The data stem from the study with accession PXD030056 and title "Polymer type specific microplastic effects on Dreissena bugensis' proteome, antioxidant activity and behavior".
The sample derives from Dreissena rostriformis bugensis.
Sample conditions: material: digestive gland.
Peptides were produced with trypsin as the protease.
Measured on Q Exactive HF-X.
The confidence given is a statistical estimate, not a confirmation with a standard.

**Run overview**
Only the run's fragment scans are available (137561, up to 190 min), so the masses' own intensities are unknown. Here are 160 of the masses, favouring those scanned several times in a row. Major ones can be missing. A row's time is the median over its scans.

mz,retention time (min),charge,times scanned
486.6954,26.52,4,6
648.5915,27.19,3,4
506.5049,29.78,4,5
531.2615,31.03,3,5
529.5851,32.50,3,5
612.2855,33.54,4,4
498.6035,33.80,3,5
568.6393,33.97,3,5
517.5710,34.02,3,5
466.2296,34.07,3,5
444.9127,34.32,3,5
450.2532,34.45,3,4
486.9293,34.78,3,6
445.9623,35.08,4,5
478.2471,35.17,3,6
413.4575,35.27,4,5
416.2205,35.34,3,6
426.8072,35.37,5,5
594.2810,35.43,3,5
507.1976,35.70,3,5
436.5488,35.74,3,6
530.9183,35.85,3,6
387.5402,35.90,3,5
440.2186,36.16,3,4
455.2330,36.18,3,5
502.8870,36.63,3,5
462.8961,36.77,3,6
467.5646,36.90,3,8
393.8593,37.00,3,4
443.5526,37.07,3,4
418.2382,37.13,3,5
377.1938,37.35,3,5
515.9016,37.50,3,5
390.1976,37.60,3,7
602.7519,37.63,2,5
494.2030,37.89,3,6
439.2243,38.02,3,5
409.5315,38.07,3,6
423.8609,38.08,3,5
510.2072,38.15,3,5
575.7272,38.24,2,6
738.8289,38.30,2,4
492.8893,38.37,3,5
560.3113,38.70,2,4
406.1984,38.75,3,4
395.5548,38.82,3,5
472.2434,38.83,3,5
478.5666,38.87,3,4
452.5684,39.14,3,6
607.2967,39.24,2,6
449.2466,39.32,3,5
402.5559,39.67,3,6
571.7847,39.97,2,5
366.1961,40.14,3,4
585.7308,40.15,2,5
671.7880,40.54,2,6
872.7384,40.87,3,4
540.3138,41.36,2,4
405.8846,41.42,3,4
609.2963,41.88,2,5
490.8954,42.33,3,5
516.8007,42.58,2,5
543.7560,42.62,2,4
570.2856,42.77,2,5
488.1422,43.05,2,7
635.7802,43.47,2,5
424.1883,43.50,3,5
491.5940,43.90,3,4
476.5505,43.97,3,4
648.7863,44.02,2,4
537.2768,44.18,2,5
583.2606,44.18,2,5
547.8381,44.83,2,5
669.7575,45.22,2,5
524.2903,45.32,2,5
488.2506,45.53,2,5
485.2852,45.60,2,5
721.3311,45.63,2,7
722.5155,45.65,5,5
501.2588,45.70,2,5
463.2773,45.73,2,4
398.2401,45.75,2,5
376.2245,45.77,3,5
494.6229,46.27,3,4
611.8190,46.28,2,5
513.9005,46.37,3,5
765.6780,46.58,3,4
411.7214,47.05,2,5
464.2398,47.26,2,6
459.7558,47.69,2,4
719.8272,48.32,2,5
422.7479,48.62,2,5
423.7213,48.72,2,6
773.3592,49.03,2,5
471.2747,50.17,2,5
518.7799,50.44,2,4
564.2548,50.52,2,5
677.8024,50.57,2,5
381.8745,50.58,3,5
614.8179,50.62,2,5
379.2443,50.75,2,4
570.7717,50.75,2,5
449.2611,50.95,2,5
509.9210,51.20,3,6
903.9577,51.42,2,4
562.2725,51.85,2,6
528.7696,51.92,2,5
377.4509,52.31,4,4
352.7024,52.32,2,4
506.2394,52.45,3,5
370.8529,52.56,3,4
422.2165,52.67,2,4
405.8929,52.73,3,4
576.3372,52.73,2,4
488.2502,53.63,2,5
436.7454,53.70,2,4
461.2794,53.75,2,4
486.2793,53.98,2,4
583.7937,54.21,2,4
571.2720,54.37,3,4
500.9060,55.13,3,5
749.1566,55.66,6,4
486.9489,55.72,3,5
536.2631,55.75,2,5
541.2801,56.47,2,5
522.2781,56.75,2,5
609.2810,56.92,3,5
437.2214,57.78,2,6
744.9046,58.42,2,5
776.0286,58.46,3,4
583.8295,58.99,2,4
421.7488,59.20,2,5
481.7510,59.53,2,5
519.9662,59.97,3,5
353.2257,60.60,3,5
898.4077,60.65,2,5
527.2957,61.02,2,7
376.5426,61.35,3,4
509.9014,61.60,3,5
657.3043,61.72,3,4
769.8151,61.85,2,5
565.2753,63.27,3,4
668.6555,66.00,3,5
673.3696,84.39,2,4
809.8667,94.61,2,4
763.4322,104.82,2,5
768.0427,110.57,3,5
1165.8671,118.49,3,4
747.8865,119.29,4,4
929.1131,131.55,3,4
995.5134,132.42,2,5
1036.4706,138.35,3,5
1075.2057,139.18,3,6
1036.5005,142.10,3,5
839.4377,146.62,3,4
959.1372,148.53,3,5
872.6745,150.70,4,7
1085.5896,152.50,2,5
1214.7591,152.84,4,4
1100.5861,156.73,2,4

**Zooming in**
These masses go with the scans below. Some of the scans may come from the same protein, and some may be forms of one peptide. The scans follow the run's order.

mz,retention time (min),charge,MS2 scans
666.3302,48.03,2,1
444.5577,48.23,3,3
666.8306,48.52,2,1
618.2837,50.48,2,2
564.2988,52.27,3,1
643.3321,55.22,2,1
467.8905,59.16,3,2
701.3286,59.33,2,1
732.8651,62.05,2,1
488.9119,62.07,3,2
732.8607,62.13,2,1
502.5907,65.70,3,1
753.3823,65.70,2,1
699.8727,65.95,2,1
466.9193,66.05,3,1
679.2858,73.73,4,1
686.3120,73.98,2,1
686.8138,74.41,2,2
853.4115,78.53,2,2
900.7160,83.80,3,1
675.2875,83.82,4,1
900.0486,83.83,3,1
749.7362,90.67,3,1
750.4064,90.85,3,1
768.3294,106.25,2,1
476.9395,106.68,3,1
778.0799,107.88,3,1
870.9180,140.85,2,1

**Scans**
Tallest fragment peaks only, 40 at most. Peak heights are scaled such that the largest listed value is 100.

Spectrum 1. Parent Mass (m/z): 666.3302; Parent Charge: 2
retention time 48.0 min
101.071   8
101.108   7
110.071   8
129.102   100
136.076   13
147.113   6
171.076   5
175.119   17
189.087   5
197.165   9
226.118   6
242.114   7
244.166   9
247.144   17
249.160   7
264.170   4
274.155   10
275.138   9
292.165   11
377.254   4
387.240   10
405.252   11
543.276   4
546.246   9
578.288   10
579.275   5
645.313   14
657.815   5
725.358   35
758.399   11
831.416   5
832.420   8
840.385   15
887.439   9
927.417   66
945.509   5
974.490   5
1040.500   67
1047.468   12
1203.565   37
Marked peaks: {"175.119": "y1 +R", "578.288": "y5", "725.358": "y6 +F", "840.385": "y7 +D", "927.417": "y8 +S", "1040.500": "y9 +I", "1203.565": "y10 +Y", "292.165": "b2 +KY", "405.252": "b3 +I", "579.275": "b10++", "274.155": "b2-H2O", "275.138": "b2-NH3", "387.240": "b3-H2O", "101.108": "a1", "264.170": "a2", "377.254": "a3", "657.815": "parent-NH3++", "171.076": "internal TS-H2O", "189.087": "internal TS", "101.071": "imm Q", "136.076": "imm Y"}
Shortlist:
1. KYISDFSQTSR [0.99]
From: Apple domain-containing protein (DPMN_082494, A0A9D4BA75, Dreissena polymorpha)

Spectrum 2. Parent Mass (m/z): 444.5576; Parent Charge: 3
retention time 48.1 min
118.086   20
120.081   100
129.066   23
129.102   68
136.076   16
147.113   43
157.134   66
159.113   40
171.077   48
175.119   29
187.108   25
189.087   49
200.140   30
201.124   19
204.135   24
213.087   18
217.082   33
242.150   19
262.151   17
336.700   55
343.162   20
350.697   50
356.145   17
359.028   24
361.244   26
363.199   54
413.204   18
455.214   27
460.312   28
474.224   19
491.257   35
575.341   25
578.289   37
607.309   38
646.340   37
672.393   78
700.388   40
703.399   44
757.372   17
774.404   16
Marked peaks: {"175.119": "y1 +R", "262.151": "y2 +S", "363.199": "y3 +T", "491.257": "y4 +Q", "578.289": "y5 +S", "607.309": "b5", "120.081": "imm F", "136.076": "imm Y"}
Shortlist:
1. KYISDFSQTSR [0.99]
From: Apple domain-containing protein (DPMN_082494, A0A9D4BA75, Dreissena polymorpha)

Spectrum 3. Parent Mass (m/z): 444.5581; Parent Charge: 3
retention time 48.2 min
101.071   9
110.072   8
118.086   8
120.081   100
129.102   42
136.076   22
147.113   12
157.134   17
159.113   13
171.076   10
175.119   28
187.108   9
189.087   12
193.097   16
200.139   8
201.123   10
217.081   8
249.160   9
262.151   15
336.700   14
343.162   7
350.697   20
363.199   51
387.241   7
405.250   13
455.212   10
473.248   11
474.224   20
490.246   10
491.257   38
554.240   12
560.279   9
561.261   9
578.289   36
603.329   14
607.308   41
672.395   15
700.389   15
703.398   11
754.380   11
Same precursor as scan 2 and at about the same time. The peaks in common include scan 2's b5, y1, y2, y3, y4 and y5.
Marked peaks: {"175.119": "y1 +R", "262.151": "y2 +S", "363.199": "y3 +T", "491.257": "y4 +Q", "578.289": "y5 +S", "405.250": "b3 +KYI", "607.308": "b5 +SD", "754.380": "b6 +F", "473.248": "y4-H2O", "560.279": "y5-H2O", "561.261": "y5-NH3", "387.241": "b3-H2O", "171.076": "internal TS-H2O", "189.087": "internal TS", "201.123": "internal IS", "101.071": "imm Q", "120.081": "imm F", "136.076": "imm Y"}
Shortlist:
1. KYISDFSQTSR [0.99]
From: Apple domain-containing protein (DPMN_082494, A0A9D4BA75, Dreissena polymorpha)

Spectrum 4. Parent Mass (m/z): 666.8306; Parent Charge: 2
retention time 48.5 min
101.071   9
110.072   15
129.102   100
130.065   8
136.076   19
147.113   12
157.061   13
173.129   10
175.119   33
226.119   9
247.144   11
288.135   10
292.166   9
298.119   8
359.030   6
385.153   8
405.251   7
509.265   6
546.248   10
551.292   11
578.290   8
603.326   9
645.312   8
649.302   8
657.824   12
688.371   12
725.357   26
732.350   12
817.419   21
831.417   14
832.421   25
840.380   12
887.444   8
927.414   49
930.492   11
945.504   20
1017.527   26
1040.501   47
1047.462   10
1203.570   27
Marked peaks: {"175.119": "y1 +R", "578.290": "y5", "725.357": "y6 +F", "840.380": "y7 +D", "927.414": "y8 +S", "1040.501": "y9 +I", "1203.570": "y10 +Y", "292.166": "b2 +KY", "405.251": "b3 +I", "657.824": "parent-NH3++", "101.071": "imm Q", "136.076": "imm Y"}
Shortlist:
1. KYISDFSQTSR picked at isotope +1 [0.99]
From: Apple domain-containing protein (DPMN_082494, A0A9D4BA75, Dreissena polymorpha)

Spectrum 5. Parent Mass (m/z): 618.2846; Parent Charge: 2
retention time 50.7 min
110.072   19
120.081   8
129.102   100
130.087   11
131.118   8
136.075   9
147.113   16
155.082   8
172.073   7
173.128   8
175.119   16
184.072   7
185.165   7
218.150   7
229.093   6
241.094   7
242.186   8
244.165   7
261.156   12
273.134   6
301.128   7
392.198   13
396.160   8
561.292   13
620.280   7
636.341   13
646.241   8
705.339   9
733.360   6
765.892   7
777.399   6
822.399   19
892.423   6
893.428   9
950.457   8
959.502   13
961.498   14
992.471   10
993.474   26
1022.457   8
Marked peaks: {"147.113": "y1 +K", "218.150": "y2 +A", "636.341": "y6", "822.399": "y8 +GE", "893.428": "y9 +A", "950.457": "y10 +G", "172.073": "b3 +GGG", "229.093": "b4 +G", "129.102": "y1-H2O", "130.087": "y1-NH3", "396.160": "b7-H2O", "120.081": "imm F"}
Shortlist:
1. GGGGGGAGEGFDVAK [0.99]
From: Uncharacterized protein (DPMN_015399, A0A9D4NAZ4, Dreissena polymorpha)

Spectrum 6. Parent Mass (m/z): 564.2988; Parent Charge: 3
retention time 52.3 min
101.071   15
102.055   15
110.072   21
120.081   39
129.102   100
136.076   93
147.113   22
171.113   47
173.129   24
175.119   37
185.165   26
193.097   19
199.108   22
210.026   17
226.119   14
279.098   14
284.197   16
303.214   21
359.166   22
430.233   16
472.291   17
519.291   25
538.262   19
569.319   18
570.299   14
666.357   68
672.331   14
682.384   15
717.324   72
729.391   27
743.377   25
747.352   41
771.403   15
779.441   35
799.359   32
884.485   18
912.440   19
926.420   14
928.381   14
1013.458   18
Marked peaks: none made
Shortlist: not identified

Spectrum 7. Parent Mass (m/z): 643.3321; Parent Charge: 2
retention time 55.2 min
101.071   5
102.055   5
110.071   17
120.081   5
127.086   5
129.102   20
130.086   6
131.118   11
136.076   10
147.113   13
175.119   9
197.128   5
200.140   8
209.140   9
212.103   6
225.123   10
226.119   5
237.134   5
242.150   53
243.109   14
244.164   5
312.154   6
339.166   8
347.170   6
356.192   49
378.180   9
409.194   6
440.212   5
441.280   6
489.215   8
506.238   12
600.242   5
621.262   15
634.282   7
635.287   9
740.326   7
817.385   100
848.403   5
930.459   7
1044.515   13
Marked peaks: {"147.113": "y1 +K", "378.180": "y3 +C(cam)A", "506.238": "y4 +Q", "621.262": "y5 +D", "817.385": "y7 +PV", "409.194": "y7++", "1044.515": "y9 +NI", "242.150": "b2 +IQ", "356.192": "b3 +N", "129.102": "y1-H2O", "130.086": "y1-NH3", "200.140": "y2-H2O", "489.215": "y4-NH3", "225.123": "b2-NH3", "339.166": "b3-NH3", "197.128": "internal PV", "243.109": "internal QN", "312.154": "internal PVD", "440.212": "internal PVDQ", "600.242": "internal PVDQC(cam)", "101.071": "imm Q"}
Shortlist:
1. IQNIPVDQC(cam)AK [0.99]
From: Apple domain-containing protein (DPMN_082494, A0A9D4BA75, Dreissena polymorpha)

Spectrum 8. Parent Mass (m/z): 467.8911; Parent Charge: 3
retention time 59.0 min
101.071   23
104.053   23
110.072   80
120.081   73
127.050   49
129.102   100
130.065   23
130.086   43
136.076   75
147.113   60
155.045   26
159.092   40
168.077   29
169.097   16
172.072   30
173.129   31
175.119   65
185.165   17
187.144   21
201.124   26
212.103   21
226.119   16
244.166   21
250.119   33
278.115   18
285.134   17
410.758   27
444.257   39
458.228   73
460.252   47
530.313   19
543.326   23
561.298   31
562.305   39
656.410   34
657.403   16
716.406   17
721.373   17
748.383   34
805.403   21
Marked peaks: {"147.113": "y1 +K", "530.313": "y4 +HFV", "716.406": "y6 +SV", "172.072": "b2 +GN", "129.102": "y1-H2O", "130.086": "y1-NH3", "155.045": "b2-NH3", "104.053": "imm M", "110.072": "imm H", "120.081": "imm F"}
Shortlist:
1. GNPNDGMSVHFVK [0.90]
From: Apple domain-containing protein (DPMN_082494, A0A9D4BA75, Dreissena polymorpha)

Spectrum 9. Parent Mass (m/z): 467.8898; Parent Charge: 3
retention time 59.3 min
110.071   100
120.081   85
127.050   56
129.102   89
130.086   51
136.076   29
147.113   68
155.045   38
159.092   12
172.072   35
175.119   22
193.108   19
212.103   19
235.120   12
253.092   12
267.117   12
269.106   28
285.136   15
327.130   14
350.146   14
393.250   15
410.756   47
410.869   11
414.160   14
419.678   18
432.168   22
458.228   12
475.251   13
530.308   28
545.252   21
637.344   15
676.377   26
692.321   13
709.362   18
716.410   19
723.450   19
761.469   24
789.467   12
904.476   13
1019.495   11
The same precursor as scan 8 and at about the same time. Recurring here: that scan's b2, y1, y4 and y6.
Marked peaks: {"147.113": "y1 +K", "393.250": "y3 +FV", "530.308": "y4 +H", "716.410": "y6 +SV", "904.476": "y8 +GM", "1019.495": "y9 +D", "410.869": "y11+++ +PN", "172.072": "b2 +GN", "129.102": "y1-H2O", "130.086": "y1-NH3", "155.045": "b2-NH3", "212.103": "internal NP", "285.136": "internal HF", "327.130": "internal PND", "110.071": "imm H", "120.081": "imm F"}
Shortlist:
1. GNPNDGMSVHFVK [0.99]
From: Apple domain-containing protein (DPMN_082494, A0A9D4BA75, Dreissena polymorpha)

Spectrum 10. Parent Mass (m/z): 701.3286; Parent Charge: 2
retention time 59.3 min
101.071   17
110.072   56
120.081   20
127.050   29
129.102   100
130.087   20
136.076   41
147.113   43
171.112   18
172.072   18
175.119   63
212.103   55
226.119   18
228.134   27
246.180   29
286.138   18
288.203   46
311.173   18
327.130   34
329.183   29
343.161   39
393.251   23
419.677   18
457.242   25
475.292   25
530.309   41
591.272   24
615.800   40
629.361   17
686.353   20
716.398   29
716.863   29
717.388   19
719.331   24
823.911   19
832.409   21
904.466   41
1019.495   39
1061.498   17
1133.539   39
The same neutral mass as scan 9, in a different charge state and at about the same time. The peaks in common include scan 9's b2, y1, y3, y4, y6, y8 and y9.
Marked peaks: {"147.113": "y1 +K", "246.180": "y2 +V", "393.251": "y3 +F", "530.309": "y4 +H", "716.398": "y6 +SV", "904.466": "y8 +GM", "1019.495": "y9 +D", "1133.539": "y10 +N", "615.800": "y11++ +P", "172.072": "b2 +GN", "129.102": "y1-H2O", "130.087": "y1-NH3", "327.130": "internal PND", "110.072": "imm H", "120.081": "imm F"}
Shortlist:
1. GNPNDGMSVHFVK [0.99]
From: Apple domain-containing protein (DPMN_082494, A0A9D4BA75, Dreissena polymorpha)
Probable co-eluting peptide: GDLGIVDKGGKNDLQTEADR (3+, m/z 701.02): y1 175.119, b3 286.138, b4 343.161, y5 591.272, y6 719.331

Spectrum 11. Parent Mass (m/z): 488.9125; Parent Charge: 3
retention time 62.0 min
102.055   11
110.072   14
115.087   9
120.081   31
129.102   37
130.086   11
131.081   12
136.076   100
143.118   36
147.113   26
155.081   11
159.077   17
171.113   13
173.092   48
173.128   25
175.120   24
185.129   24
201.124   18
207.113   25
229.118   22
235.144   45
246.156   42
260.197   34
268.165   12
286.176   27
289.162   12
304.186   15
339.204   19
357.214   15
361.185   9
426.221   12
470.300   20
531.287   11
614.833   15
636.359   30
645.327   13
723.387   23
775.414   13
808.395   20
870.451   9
Marked peaks: {"175.120": "y1 +R", "289.162": "y3 +GG", "426.221": "y4 +H", "636.359": "y6 +PL", "723.387": "y7 +S", "870.451": "y8 +F", "235.144": "a2", "110.072": "imm H", "120.081": "imm F", "136.076": "imm Y"}
Shortlist:
1. YVTGSSFSPLHGGR [0.90]
From: VWFA domain-containing protein (DPMN_173140, A0A9D4E249, Dreissena polymorpha)

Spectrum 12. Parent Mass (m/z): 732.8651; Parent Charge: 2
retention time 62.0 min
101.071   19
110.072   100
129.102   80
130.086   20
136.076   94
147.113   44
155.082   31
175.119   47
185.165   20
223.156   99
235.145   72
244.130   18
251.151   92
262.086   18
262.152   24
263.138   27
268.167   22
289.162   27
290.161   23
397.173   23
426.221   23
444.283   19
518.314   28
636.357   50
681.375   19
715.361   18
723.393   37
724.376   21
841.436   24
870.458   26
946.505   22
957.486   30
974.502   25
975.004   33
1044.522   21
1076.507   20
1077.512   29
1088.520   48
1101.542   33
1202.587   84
Same neutral mass as scan 11, in a different charge state and at about the same time. Recurring here: that scan's y1, y3, y4, y6, y7 and y8.
Marked peaks: {"175.119": "y1 +R", "289.162": "y3 +GG", "426.221": "y4 +H", "636.357": "y6 +PL", "723.393": "y7 +S", "870.458": "y8 +F", "957.486": "y9 +S", "1044.522": "y10 +S", "1101.542": "y11 +G", "1202.587": "y12 +T", "263.138": "b2 +YV", "235.145": "a2", "223.156": "internal LH-CO", "251.151": "internal LH", "110.072": "imm H", "136.076": "imm Y"}
Shortlist:
1. YVTGSSFSPLHGGR [0.99]
From: VWFA domain-containing protein (DPMN_173140, A0A9D4E249, Dreissena polymorpha)

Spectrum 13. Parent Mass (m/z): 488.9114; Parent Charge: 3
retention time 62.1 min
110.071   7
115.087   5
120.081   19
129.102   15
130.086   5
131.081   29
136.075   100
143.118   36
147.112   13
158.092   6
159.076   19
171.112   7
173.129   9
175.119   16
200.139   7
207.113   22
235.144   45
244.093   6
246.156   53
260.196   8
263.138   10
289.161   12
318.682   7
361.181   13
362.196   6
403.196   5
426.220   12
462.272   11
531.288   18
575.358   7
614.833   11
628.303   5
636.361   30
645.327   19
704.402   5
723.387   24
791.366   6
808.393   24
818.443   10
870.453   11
The same neutral mass as scan 12, at another charge and at about the same time. The peaks in common include scan 12's b2, y1, y3, y4, y6, y7 and y8.
Marked peaks: {"175.119": "y1 +R", "289.161": "y3 +GG", "426.220": "y4 +H", "636.361": "y6 +PL", "318.682": "y6++", "723.387": "y7 +S", "362.196": "y7++", "870.453": "y8 +F", "263.138": "b2 +YV", "158.092": "y1-NH3", "403.196": "b4-H2O", "235.144": "a2", "131.081": "internal TG-CO", "159.076": "internal TG", "110.071": "imm H", "120.081": "imm F", "136.075": "imm Y"}
Shortlist:
1. YVTGSSFSPLHGGR [0.99]
From: VWFA domain-containing protein (DPMN_173140, A0A9D4E249, Dreissena polymorpha)

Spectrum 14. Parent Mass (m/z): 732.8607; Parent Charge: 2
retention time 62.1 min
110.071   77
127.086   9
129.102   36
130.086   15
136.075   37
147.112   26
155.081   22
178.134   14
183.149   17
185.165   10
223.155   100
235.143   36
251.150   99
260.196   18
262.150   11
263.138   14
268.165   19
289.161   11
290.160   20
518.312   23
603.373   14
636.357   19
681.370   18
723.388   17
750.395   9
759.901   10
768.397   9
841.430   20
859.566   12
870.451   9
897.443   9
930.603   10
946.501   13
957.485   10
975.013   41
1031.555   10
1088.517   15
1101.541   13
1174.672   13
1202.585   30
The same neutral mass as scan 13, at another charge and at about the same time. The peaks in common include scan 13's b2, y3, y6, y7 and y8.
Marked peaks: {"289.161": "y3 +GGR", "636.357": "y6 +PLH", "723.388": "y7 +S", "870.451": "y8 +F", "957.485": "y9 +S", "1101.541": "y11 +GS", "1202.585": "y12 +T", "263.138": "b2 +YV", "235.143": "a2", "110.071": "imm H", "136.075": "imm Y"}
Shortlist:
1. YVTGSSFSPLHGGR [0.90]
From: VWFA domain-containing protein (DPMN_173140, A0A9D4E249, Dreissena polymorpha)

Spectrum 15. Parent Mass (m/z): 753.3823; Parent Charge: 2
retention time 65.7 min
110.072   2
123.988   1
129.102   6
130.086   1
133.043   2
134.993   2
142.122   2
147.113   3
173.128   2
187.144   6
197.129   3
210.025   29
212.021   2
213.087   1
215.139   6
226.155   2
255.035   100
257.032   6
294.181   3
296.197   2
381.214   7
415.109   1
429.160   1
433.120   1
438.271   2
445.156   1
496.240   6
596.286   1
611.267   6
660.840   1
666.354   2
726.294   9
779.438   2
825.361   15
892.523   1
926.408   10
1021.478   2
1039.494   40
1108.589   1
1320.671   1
Marked peaks: none made
Shortlist: no peptide assigned

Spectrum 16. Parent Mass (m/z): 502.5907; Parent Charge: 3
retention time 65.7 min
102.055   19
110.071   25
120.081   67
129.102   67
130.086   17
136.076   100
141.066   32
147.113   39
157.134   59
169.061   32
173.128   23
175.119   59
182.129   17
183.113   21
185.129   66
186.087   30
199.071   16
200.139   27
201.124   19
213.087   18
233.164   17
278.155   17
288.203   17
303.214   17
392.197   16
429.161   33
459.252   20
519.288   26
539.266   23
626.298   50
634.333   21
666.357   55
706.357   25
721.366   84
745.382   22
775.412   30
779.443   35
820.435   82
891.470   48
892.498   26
Marked peaks: none made
Shortlist: not identified

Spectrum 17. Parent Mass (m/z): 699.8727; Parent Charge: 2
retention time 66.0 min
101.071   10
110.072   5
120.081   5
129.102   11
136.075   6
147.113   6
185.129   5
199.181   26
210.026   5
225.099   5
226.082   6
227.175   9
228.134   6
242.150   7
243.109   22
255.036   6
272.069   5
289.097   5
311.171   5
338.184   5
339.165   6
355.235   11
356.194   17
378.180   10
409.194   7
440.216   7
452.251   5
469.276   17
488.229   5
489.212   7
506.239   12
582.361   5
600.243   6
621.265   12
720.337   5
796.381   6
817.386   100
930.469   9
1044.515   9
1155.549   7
Relative to scan 7, this peptide measures about 113.08 Da heavier. The peaks in common include scan 7's y1, y3, y4, y5, y7, y7++ and y9. Moved by the same mass: scan 7's b2 to 355.235 (b3 here), b3 to 469.276 (b4 here).
Marked peaks: {"147.113": "y1 +K", "378.180": "y3 +C(cam)A", "506.239": "y4 +Q", "621.265": "y5 +D", "720.337": "y6 +V", "817.386": "y7 +P", "409.194": "y7++", "930.469": "y8 +I", "1044.515": "y9 +N", "227.175": "b2 +II", "355.235": "b3 +Q", "469.276": "b4 +N", "582.361": "b5 +I", "129.102": "y1-H2O", "488.229": "y4-H2O", "489.212": "y4-NH3", "1155.549": "y10-NH3", "452.251": "b4-NH3", "199.181": "a2", "228.134": "internal NI", "242.150": "internal IQ", "243.109": "internal QN", "289.097": "internal QC(cam)", "356.194": "internal IQN", "440.216": "internal PVDQ", "600.243": "internal PVDQC(cam)", "101.071": "imm Q"}
Shortlist:
1. IIQNIPVDQC(cam)AK [0.99]
From: Apple domain-containing protein (DPMN_082494, A0A9D4BA75, Dreissena polymorpha)

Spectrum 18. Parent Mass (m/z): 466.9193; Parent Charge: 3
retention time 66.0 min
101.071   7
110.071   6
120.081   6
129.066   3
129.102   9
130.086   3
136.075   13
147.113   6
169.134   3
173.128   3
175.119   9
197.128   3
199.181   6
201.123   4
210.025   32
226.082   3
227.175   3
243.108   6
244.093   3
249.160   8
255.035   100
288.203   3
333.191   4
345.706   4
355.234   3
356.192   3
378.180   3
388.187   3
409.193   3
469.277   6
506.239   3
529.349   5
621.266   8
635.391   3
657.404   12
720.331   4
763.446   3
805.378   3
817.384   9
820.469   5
Same neutral mass as scan 17, at another charge and at about the same time. Recurring here: scan 17's b4, y1, y3, y4, y5, y6, y7 and y7++.
Marked peaks: {"147.113": "y1 +K", "378.180": "y3 +C(cam)A", "506.239": "y4 +Q", "621.266": "y5 +D", "720.331": "y6 +V", "817.384": "y7 +P", "409.193": "y7++", "227.175": "b2 +II", "355.234": "b3 +Q", "469.277": "b4 +N", "129.102": "y1-H2O", "130.086": "y1-NH3", "201.123": "y2-NH3", "199.181": "a2", "101.071": "imm Q"}
Shortlist:
1. IIQNIPVDQC(cam)AK [0.99]
From: Apple domain-containing protein (DPMN_082494, A0A9D4BA75, Dreissena polymorpha)

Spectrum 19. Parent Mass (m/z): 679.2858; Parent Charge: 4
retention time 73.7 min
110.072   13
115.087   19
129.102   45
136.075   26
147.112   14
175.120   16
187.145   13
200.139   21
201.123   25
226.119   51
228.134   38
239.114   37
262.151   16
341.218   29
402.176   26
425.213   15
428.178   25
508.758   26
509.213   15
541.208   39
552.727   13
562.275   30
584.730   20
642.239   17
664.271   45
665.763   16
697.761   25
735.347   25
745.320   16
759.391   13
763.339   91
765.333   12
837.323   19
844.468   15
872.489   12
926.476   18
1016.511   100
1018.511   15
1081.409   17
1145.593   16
Marked peaks: {"175.120": "y1 +R", "262.151": "y2 +S", "425.213": "y3 +Y", "562.275": "y4 +H", "239.114": "b2 +TH", "402.176": "b3 +Y", "664.271": "b5 +FD", "763.339": "b6 +V", "735.347": "a6", "428.178": "internal PQSD", "110.072": "imm H", "136.075": "imm Y"}
Shortlist:
1. THYFDVPQSDVQDSPM(ox)C(pam)DHYSR [0.30]
2. none of these [0.70]
From: Apple domain-containing protein (DPMN_082494, A0A9D4BA75, Dreissena polymorpha), if the peptide is right

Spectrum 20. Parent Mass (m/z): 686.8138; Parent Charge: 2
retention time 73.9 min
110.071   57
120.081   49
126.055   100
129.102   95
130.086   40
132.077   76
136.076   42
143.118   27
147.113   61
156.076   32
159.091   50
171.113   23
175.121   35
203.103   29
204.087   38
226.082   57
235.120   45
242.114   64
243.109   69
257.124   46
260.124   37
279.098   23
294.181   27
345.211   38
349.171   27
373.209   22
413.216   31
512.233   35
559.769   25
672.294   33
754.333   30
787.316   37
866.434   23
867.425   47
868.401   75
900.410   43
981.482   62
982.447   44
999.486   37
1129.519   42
Marked peaks: {"147.113": "y1 +K", "349.171": "y3 +SD", "512.233": "y4 +Y", "754.333": "y6 +NQ", "867.425": "y7 +L", "982.447": "y8 +D", "1129.519": "y9 +F", "243.109": "b2 +NQ", "129.102": "y1-H2O", "130.086": "y1-NH3", "226.082": "b2-NH3", "120.081": "imm F", "136.076": "imm Y"}
Shortlist:
1. NQFDLNQYSDK picked at isotope +1 [0.99]
From: VWFA domain-containing protein (DPMN_173140, A0A9D4E249, Dreissena polymorpha)

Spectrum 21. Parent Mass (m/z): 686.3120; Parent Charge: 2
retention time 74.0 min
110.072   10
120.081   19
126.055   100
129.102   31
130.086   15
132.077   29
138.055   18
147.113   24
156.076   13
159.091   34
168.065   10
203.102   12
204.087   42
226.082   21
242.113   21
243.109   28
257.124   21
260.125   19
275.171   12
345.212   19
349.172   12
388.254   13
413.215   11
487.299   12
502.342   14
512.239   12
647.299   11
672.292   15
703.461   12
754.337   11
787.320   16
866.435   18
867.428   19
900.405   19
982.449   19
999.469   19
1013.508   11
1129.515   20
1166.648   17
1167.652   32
Marked peaks: {"147.113": "y1 +K", "349.172": "y3 +SD", "512.239": "y4 +Y", "754.337": "y6 +NQ", "867.428": "y7 +L", "982.449": "y8 +D", "1129.515": "y9 +F", "243.109": "b2 +NQ", "129.102": "y1-H2O", "130.086": "y1-NH3", "226.082": "b2-NH3", "120.081": "imm F"}
Shortlist:
1. NQFDLNQYSDK [0.99]
From: VWFA domain-containing protein (DPMN_173140, A0A9D4E249, Dreissena polymorpha)

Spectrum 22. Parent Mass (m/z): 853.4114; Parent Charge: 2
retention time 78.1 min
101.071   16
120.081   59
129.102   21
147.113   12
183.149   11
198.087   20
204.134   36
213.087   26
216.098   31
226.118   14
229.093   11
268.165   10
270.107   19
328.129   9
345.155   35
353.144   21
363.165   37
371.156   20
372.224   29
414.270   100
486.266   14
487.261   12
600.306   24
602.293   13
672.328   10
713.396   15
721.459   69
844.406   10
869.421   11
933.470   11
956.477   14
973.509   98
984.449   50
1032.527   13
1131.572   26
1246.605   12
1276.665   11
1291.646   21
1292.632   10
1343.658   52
Marked peaks: {"147.113": "y1 +K", "372.224": "y3 +PQ", "486.266": "y4 +N", "600.306": "y5 +N", "713.396": "y6 +I", "973.509": "y8 +PY", "487.261": "y8++", "1131.572": "y10 +GT", "1246.605": "y11 +D", "1343.658": "y12 +P", "672.328": "y12++", "216.098": "b2 +QS", "363.165": "b3 +F", "129.102": "y1-H2O", "956.477": "y8-NH3", "198.087": "b2-H2O", "345.155": "b3-H2O", "101.071": "a1", "844.406": "parent-H2O++", "213.087": "internal PD", "226.118": "internal PQ", "229.093": "internal NN", "270.107": "internal PDG", "371.156": "internal PDGT", "602.293": "internal PYINN", "120.081": "imm F"}
Shortlist:
1. QSFPDGTPYINNPQK [0.99]
From: Apple domain-containing protein (DPMN_082494, A0A9D4BA75, Dreissena polymorpha)

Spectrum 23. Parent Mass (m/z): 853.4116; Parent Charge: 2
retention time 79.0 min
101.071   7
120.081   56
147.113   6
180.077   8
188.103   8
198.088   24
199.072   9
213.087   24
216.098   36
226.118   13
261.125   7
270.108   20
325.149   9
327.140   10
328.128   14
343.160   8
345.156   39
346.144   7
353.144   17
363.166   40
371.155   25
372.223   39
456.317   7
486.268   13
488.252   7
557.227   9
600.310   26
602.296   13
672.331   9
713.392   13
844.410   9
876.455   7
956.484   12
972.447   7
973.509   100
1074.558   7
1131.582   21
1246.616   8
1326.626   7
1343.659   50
Same precursor as scan 22. The peaks in common include scan 22's y4, y5, y6, y8, y10, y11, y12 and y12++.
Marked peaks: {"147.113": "y1 +K", "372.223": "y3 +PQ", "486.268": "y4 +N", "600.310": "y5 +N", "713.392": "y6 +I", "876.455": "y7 +Y", "973.509": "y8 +P", "1074.558": "y9 +T", "1131.582": "y10 +G", "1246.616": "y11 +D", "1343.659": "y12 +P", "672.331": "y12++", "216.098": "b2 +QS", "363.166": "b3 +F", "956.484": "y8-NH3", "1326.626": "y12-NH3", "198.088": "b2-H2O", "199.072": "b2-NH3", "345.156": "b3-H2O", "346.144": "b3-NH3", "101.071": "a1", "188.103": "a2", "844.410": "parent-H2O++", "213.087": "internal PD", "226.118": "internal PQ", "261.125": "internal PY", "270.108": "internal PDG", "371.155": "internal PDGT", "488.252": "internal PYIN", "602.296": "internal PYINN", "120.081": "imm F"}
Shortlist:
1. QSFPDGTPYINNPQK [0.99]
From: Apple domain-containing protein (DPMN_082494, A0A9D4BA75, Dreissena polymorpha)

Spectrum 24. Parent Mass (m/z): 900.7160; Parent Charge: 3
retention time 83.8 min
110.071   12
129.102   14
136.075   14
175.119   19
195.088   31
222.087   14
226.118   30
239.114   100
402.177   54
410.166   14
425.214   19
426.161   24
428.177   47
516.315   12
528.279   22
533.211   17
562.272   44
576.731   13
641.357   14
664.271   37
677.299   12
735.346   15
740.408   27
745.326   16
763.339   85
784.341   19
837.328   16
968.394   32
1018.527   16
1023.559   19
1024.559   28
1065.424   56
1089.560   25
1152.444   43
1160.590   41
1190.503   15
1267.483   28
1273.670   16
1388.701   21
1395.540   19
Marked peaks: {"175.119": "y1 +R", "425.214": "y3 +YS", "562.272": "y4 +H", "677.299": "y5 +D", "837.328": "y6 +C(cam)", "1065.424": "y8 +PM", "533.211": "y8++", "1152.444": "y9 +S", "576.731": "y9++", "1267.483": "y10 +D", "1395.540": "y11 +Q", "239.114": "b2 +TH", "402.177": "b3 +Y", "664.271": "b5 +FD", "763.339": "b6 +V", "410.166": "y6-H2O++", "745.326": "b6-H2O", "735.346": "a6", "428.177": "internal QDSP", "110.071": "imm H", "136.075": "imm Y"}
Shortlist:
1. THYFDVP(ox)QSDVQDSPMC(cam)DHYSR [0.90]
From: Apple domain-containing protein (DPMN_082494, A0A9D4BA75, Dreissena polymorpha)

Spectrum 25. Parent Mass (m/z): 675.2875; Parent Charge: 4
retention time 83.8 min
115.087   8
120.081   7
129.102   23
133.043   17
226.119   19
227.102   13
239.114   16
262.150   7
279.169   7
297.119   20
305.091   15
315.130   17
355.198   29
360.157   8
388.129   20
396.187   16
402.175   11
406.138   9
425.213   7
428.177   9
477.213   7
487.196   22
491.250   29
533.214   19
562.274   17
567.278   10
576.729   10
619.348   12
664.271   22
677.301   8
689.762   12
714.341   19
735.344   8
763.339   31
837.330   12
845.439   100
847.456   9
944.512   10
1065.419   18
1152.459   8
Marked peaks: {"262.150": "y2 +SR", "425.213": "y3 +Y", "562.274": "y4 +H", "677.301": "y5 +D", "239.114": "b2 +TH", "402.175": "b3 +Y", "664.271": "b5 +FD", "763.339": "b6 +V", "735.344": "a6", "120.081": "imm F"}
Shortlist:
1. THYFDVPQSDVQDSPMC(pam)DHYSR [0.35]
2. none of these [0.65]
From: Apple domain-containing protein (DPMN_082494, A0A9D4BA75, Dreissena polymorpha), if the peptide is right

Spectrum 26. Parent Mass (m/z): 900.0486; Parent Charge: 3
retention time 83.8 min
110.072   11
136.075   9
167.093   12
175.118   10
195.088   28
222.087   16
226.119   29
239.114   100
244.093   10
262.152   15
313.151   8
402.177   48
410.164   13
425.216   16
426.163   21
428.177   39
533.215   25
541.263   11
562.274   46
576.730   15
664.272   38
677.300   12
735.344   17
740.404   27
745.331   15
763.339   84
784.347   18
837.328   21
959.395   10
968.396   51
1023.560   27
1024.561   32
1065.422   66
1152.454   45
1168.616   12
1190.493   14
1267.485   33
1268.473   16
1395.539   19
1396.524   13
Marked peaks: none made
Shortlist: no reliable match

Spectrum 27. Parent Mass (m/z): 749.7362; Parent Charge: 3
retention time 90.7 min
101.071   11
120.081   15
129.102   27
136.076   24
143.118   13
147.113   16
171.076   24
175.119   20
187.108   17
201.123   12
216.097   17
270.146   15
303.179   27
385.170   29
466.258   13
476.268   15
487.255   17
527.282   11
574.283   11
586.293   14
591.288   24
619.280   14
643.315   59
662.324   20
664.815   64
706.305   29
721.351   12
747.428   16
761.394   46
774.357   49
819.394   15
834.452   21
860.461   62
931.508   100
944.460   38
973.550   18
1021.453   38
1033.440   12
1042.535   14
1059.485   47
Marked peaks: {"147.113": "y1 +K", "476.268": "y4 +DTI", "747.428": "y7 +GTI", "834.452": "y8 +S", "931.508": "y9 +P", "466.258": "y9++", "591.288": "b6", "662.324": "b7 +A", "761.394": "b8 +V", "860.461": "b9 +V", "973.550": "b10 +L", "129.102": "y1-H2O", "1042.535": "y10-NH3", "101.071": "imm Q"}
Shortlist:
1. ADAPHVAVVLTNQPSGTIDTIK [0.90]
From: VWFA domain-containing protein (DPMN_173140, A0A9D4E249, Dreissena polymorpha)

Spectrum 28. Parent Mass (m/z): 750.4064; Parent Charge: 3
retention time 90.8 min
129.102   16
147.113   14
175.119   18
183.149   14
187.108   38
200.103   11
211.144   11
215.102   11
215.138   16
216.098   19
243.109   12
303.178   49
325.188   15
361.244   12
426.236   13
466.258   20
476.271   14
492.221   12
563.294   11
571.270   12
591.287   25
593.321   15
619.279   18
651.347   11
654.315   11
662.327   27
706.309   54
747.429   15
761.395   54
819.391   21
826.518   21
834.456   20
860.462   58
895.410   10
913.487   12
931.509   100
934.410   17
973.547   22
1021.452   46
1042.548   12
Marked peaks: {"147.113": "y1 +K", "361.244": "y3 +TI", "476.271": "y4 +D", "747.429": "y7 +GTI", "834.456": "y8 +S", "931.509": "y9 +P", "466.258": "y9++", "492.221": "b5", "591.287": "b6 +V", "662.327": "b7 +A", "761.395": "b8 +V", "860.462": "b9 +V", "973.547": "b10 +L", "129.102": "y1-H2O", "1042.548": "y10-NH3", "563.294": "a6", "215.138": "internal LT", "216.098": "internal TN", "243.109": "internal NQ", "571.270": "internal PSGTID"}
Shortlist:
1. ADAPHVAVVLTNQPSGTIDTIK picked at isotope +2 [0.98]
From: VWFA domain-containing protein (DPMN_173140, A0A9D4E249, Dreissena polymorpha)

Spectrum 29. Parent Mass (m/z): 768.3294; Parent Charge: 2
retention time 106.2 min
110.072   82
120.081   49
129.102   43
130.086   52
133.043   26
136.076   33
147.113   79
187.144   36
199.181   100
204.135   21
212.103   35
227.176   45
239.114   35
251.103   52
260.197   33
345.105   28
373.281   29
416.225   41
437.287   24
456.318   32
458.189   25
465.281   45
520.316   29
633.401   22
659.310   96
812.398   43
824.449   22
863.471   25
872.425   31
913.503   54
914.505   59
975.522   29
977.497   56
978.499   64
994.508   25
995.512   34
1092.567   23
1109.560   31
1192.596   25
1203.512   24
Marked peaks: {"147.113": "y1 +K", "204.135": "y2 +G", "812.398": "y7", "129.102": "y1-H2O", "130.086": "y1-NH3", "251.103": "a2", "120.081": "imm F", "133.043": "imm C(cam)", "136.076": "imm Y"}
Shortlist:
1. DYC(cam)DGISTC(cam)FLGK [0.75]
2. none of these [0.25]
From: Apple domain-containing protein (DPMN_082494, A0A9D4BA75, Dreissena polymorpha), if the peptide is right

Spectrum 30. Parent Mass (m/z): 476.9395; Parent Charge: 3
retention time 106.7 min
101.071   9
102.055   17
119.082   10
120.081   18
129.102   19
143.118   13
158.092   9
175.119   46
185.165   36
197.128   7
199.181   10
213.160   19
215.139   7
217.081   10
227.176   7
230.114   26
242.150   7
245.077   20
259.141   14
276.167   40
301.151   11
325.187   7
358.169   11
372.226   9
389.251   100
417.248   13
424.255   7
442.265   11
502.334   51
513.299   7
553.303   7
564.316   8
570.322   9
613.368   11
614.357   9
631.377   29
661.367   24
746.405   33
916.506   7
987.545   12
Marked peaks: {"175.119": "y1 +R", "916.506": "y9", "987.545": "y10 +A", "242.150": "b2 +QL", "442.265": "b4 +VT", "513.299": "b5 +A", "614.357": "b6 +T", "158.092": "y1-NH3", "424.255": "b4-H2O", "101.071": "a1"}
Shortlist:
1. QLVTATASANLALR [0.45]
2. none of these [0.55]
From: PID domain-containing protein (DPMN_007251, A0A9D4MSZ0, Dreissena polymorpha), if the peptide is right

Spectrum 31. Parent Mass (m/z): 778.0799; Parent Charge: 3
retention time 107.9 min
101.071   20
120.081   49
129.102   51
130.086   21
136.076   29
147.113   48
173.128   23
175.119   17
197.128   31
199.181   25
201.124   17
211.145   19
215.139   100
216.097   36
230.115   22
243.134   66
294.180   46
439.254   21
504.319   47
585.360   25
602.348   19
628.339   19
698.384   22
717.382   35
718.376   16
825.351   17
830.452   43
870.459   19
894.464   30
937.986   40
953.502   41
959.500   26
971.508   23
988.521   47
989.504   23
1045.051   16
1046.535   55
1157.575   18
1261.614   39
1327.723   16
Marked peaks: {"147.113": "y1 +K", "602.348": "y5", "717.382": "y6 +D", "830.452": "y7 +L", "959.500": "y8 +E", "1046.535": "y9 +S", "1261.614": "y11 +SQ", "698.384": "b7", "870.459": "b9 +TA", "971.508": "b10 +T", "129.102": "y1-H2O", "130.086": "y1-NH3", "1157.575": "y10-NH3", "953.502": "b10-H2O", "101.071": "imm Q"}
Shortlist:
1. DKGGLNLTATVSQSELDQDLVK picked at isotope +1 [0.90]
From: Uncharacterized protein (DPMN_015399, A0A9D4NAZ4, Dreissena polymorpha)

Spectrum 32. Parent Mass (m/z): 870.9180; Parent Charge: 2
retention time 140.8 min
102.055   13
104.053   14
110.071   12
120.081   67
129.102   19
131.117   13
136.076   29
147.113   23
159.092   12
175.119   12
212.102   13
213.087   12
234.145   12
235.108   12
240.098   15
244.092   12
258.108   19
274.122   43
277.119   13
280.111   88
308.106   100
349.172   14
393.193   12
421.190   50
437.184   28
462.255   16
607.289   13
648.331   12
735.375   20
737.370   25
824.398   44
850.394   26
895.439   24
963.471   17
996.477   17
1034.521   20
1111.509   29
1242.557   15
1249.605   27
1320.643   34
Marked peaks: {"147.113": "y1 +K", "234.145": "y2 +S", "349.172": "y3 +D", "462.255": "y4 +L", "735.375": "y6 +C(cam)L", "850.394": "y7 +D", "963.471": "y8 +I", "1034.521": "y9 +A", "1249.605": "y11 +SQ", "1320.643": "y12 +A", "308.106": "b2 +C(cam)F", "421.190": "b3 +I", "129.102": "y1-H2O", "280.111": "a2", "393.193": "a3", "274.122": "internal C(cam)L", "120.081": "imm F"}
Shortlist:
1. C(cam)FIASQAIDC(cam)LLDSK [0.99]
From: Translocation protein SEC62 (DPMN_123910, A0A9D4JRQ6, Dreissena polymorpha)

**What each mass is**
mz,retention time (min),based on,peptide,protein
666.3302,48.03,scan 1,KYISDFSQTSR,Apple domain-containing protein (A0A9D4BA75)
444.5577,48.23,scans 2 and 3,KYISDFSQTSR,Apple domain-containing protein (A0A9D4BA75)
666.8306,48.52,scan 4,KYISDFSQTSR picked at isotope +1,Apple domain-containing protein (A0A9D4BA75)
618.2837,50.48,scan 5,GGGGGGAGEGFDVAK,Uncharacterized protein (A0A9D4NAZ4)
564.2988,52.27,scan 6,unassigned,-
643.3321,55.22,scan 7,IQNIPVDQC(cam)AK,Apple domain-containing protein (A0A9D4BA75)
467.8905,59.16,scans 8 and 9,GNPNDGMSVHFVK,Apple domain-containing protein (A0A9D4BA75)
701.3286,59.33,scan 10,GNPNDGMSVHFVK,Apple domain-containing protein (A0A9D4BA75)
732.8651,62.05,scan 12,YVTGSSFSPLHGGR,VWFA domain-containing protein (A0A9D4E249)
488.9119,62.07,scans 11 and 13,YVTGSSFSPLHGGR,VWFA domain-containing protein (A0A9D4E249)
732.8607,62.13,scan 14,YVTGSSFSPLHGGR,VWFA domain-containing protein (A0A9D4E249)
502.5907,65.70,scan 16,unassigned,-
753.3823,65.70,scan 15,unassigned,-
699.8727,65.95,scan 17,IIQNIPVDQC(cam)AK,Apple domain-containing protein (A0A9D4BA75)
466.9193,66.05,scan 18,IIQNIPVDQC(cam)AK,Apple domain-containing protein (A0A9D4BA75)
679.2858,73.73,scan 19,THYFDVPQSDVQDSPM(ox)C(pam)DHYSR (only a guess),"Apple domain-containing protein (A0A9D4BA75), if the peptide is right"
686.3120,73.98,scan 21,NQFDLNQYSDK,VWFA domain-containing protein (A0A9D4E249)
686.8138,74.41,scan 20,NQFDLNQYSDK picked at isotope +1,VWFA domain-containing protein (A0A9D4E249)
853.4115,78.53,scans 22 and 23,QSFPDGTPYINNPQK,Apple domain-containing protein (A0A9D4BA75)
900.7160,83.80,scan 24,THYFDVP(ox)QSDVQDSPMC(cam)DHYSR,Apple domain-containing protein (A0A9D4BA75)
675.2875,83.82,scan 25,THYFDVPQSDVQDSPMC(pam)DHYSR (only a guess),"Apple domain-containing protein (A0A9D4BA75), if the peptide is right"
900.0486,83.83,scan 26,unassigned,-
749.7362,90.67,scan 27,ADAPHVAVVLTNQPSGTIDTIK,VWFA domain-containing protein (A0A9D4E249)
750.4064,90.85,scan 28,ADAPHVAVVLTNQPSGTIDTIK picked at isotope +2,VWFA domain-containing protein (A0A9D4E249)
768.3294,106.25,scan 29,DYC(cam)DGISTC(cam)FLGK (uncertain),"Apple domain-containing protein (A0A9D4BA75), if the peptide is right"
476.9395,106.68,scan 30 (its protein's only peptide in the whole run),QLVTATASANLALR (only a guess),"PID domain-containing protein (A0A9D4MSZ0), if the peptide is right (rests on one peptide)"
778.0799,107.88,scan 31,DKGGLNLTATVSQSELDQDLVK picked at isotope +1,Uncharacterized protein (A0A9D4NAZ4)
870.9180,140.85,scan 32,C(cam)FIASQAIDC(cam)LLDSK,Translocation protein SEC62 (A0A9D4JRQ6)

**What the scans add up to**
- Scans 1, 2, 3, 4, 7, 8, 9, 10, 17, 18, 22, 23 and 24: 6 peptides of Apple domain-containing protein (DPMN_082494, A0A9D4BA75, Dreissena polymorpha). These scans cover residues 826-858, 868-879, 928-942 and 984-996 of its 1001 residues. Scans 19, 25 and 29 may belong here too.
- Scans 5 and 31: 2 peptides of Uncharacterized protein (DPMN_015399, A0A9D4NAZ4, Dreissena polymorpha). These scans cover residues 46-60 and 184-205 of its 367 residues.
- Scans 11, 12, 13, 14, 20, 21, 27 and 28: 3 peptides of VWFA domain-containing protein (DPMN_173140, A0A9D4E249, Dreissena polymorpha). These scans cover residues 21-31 and 56-91 of its 176 residues.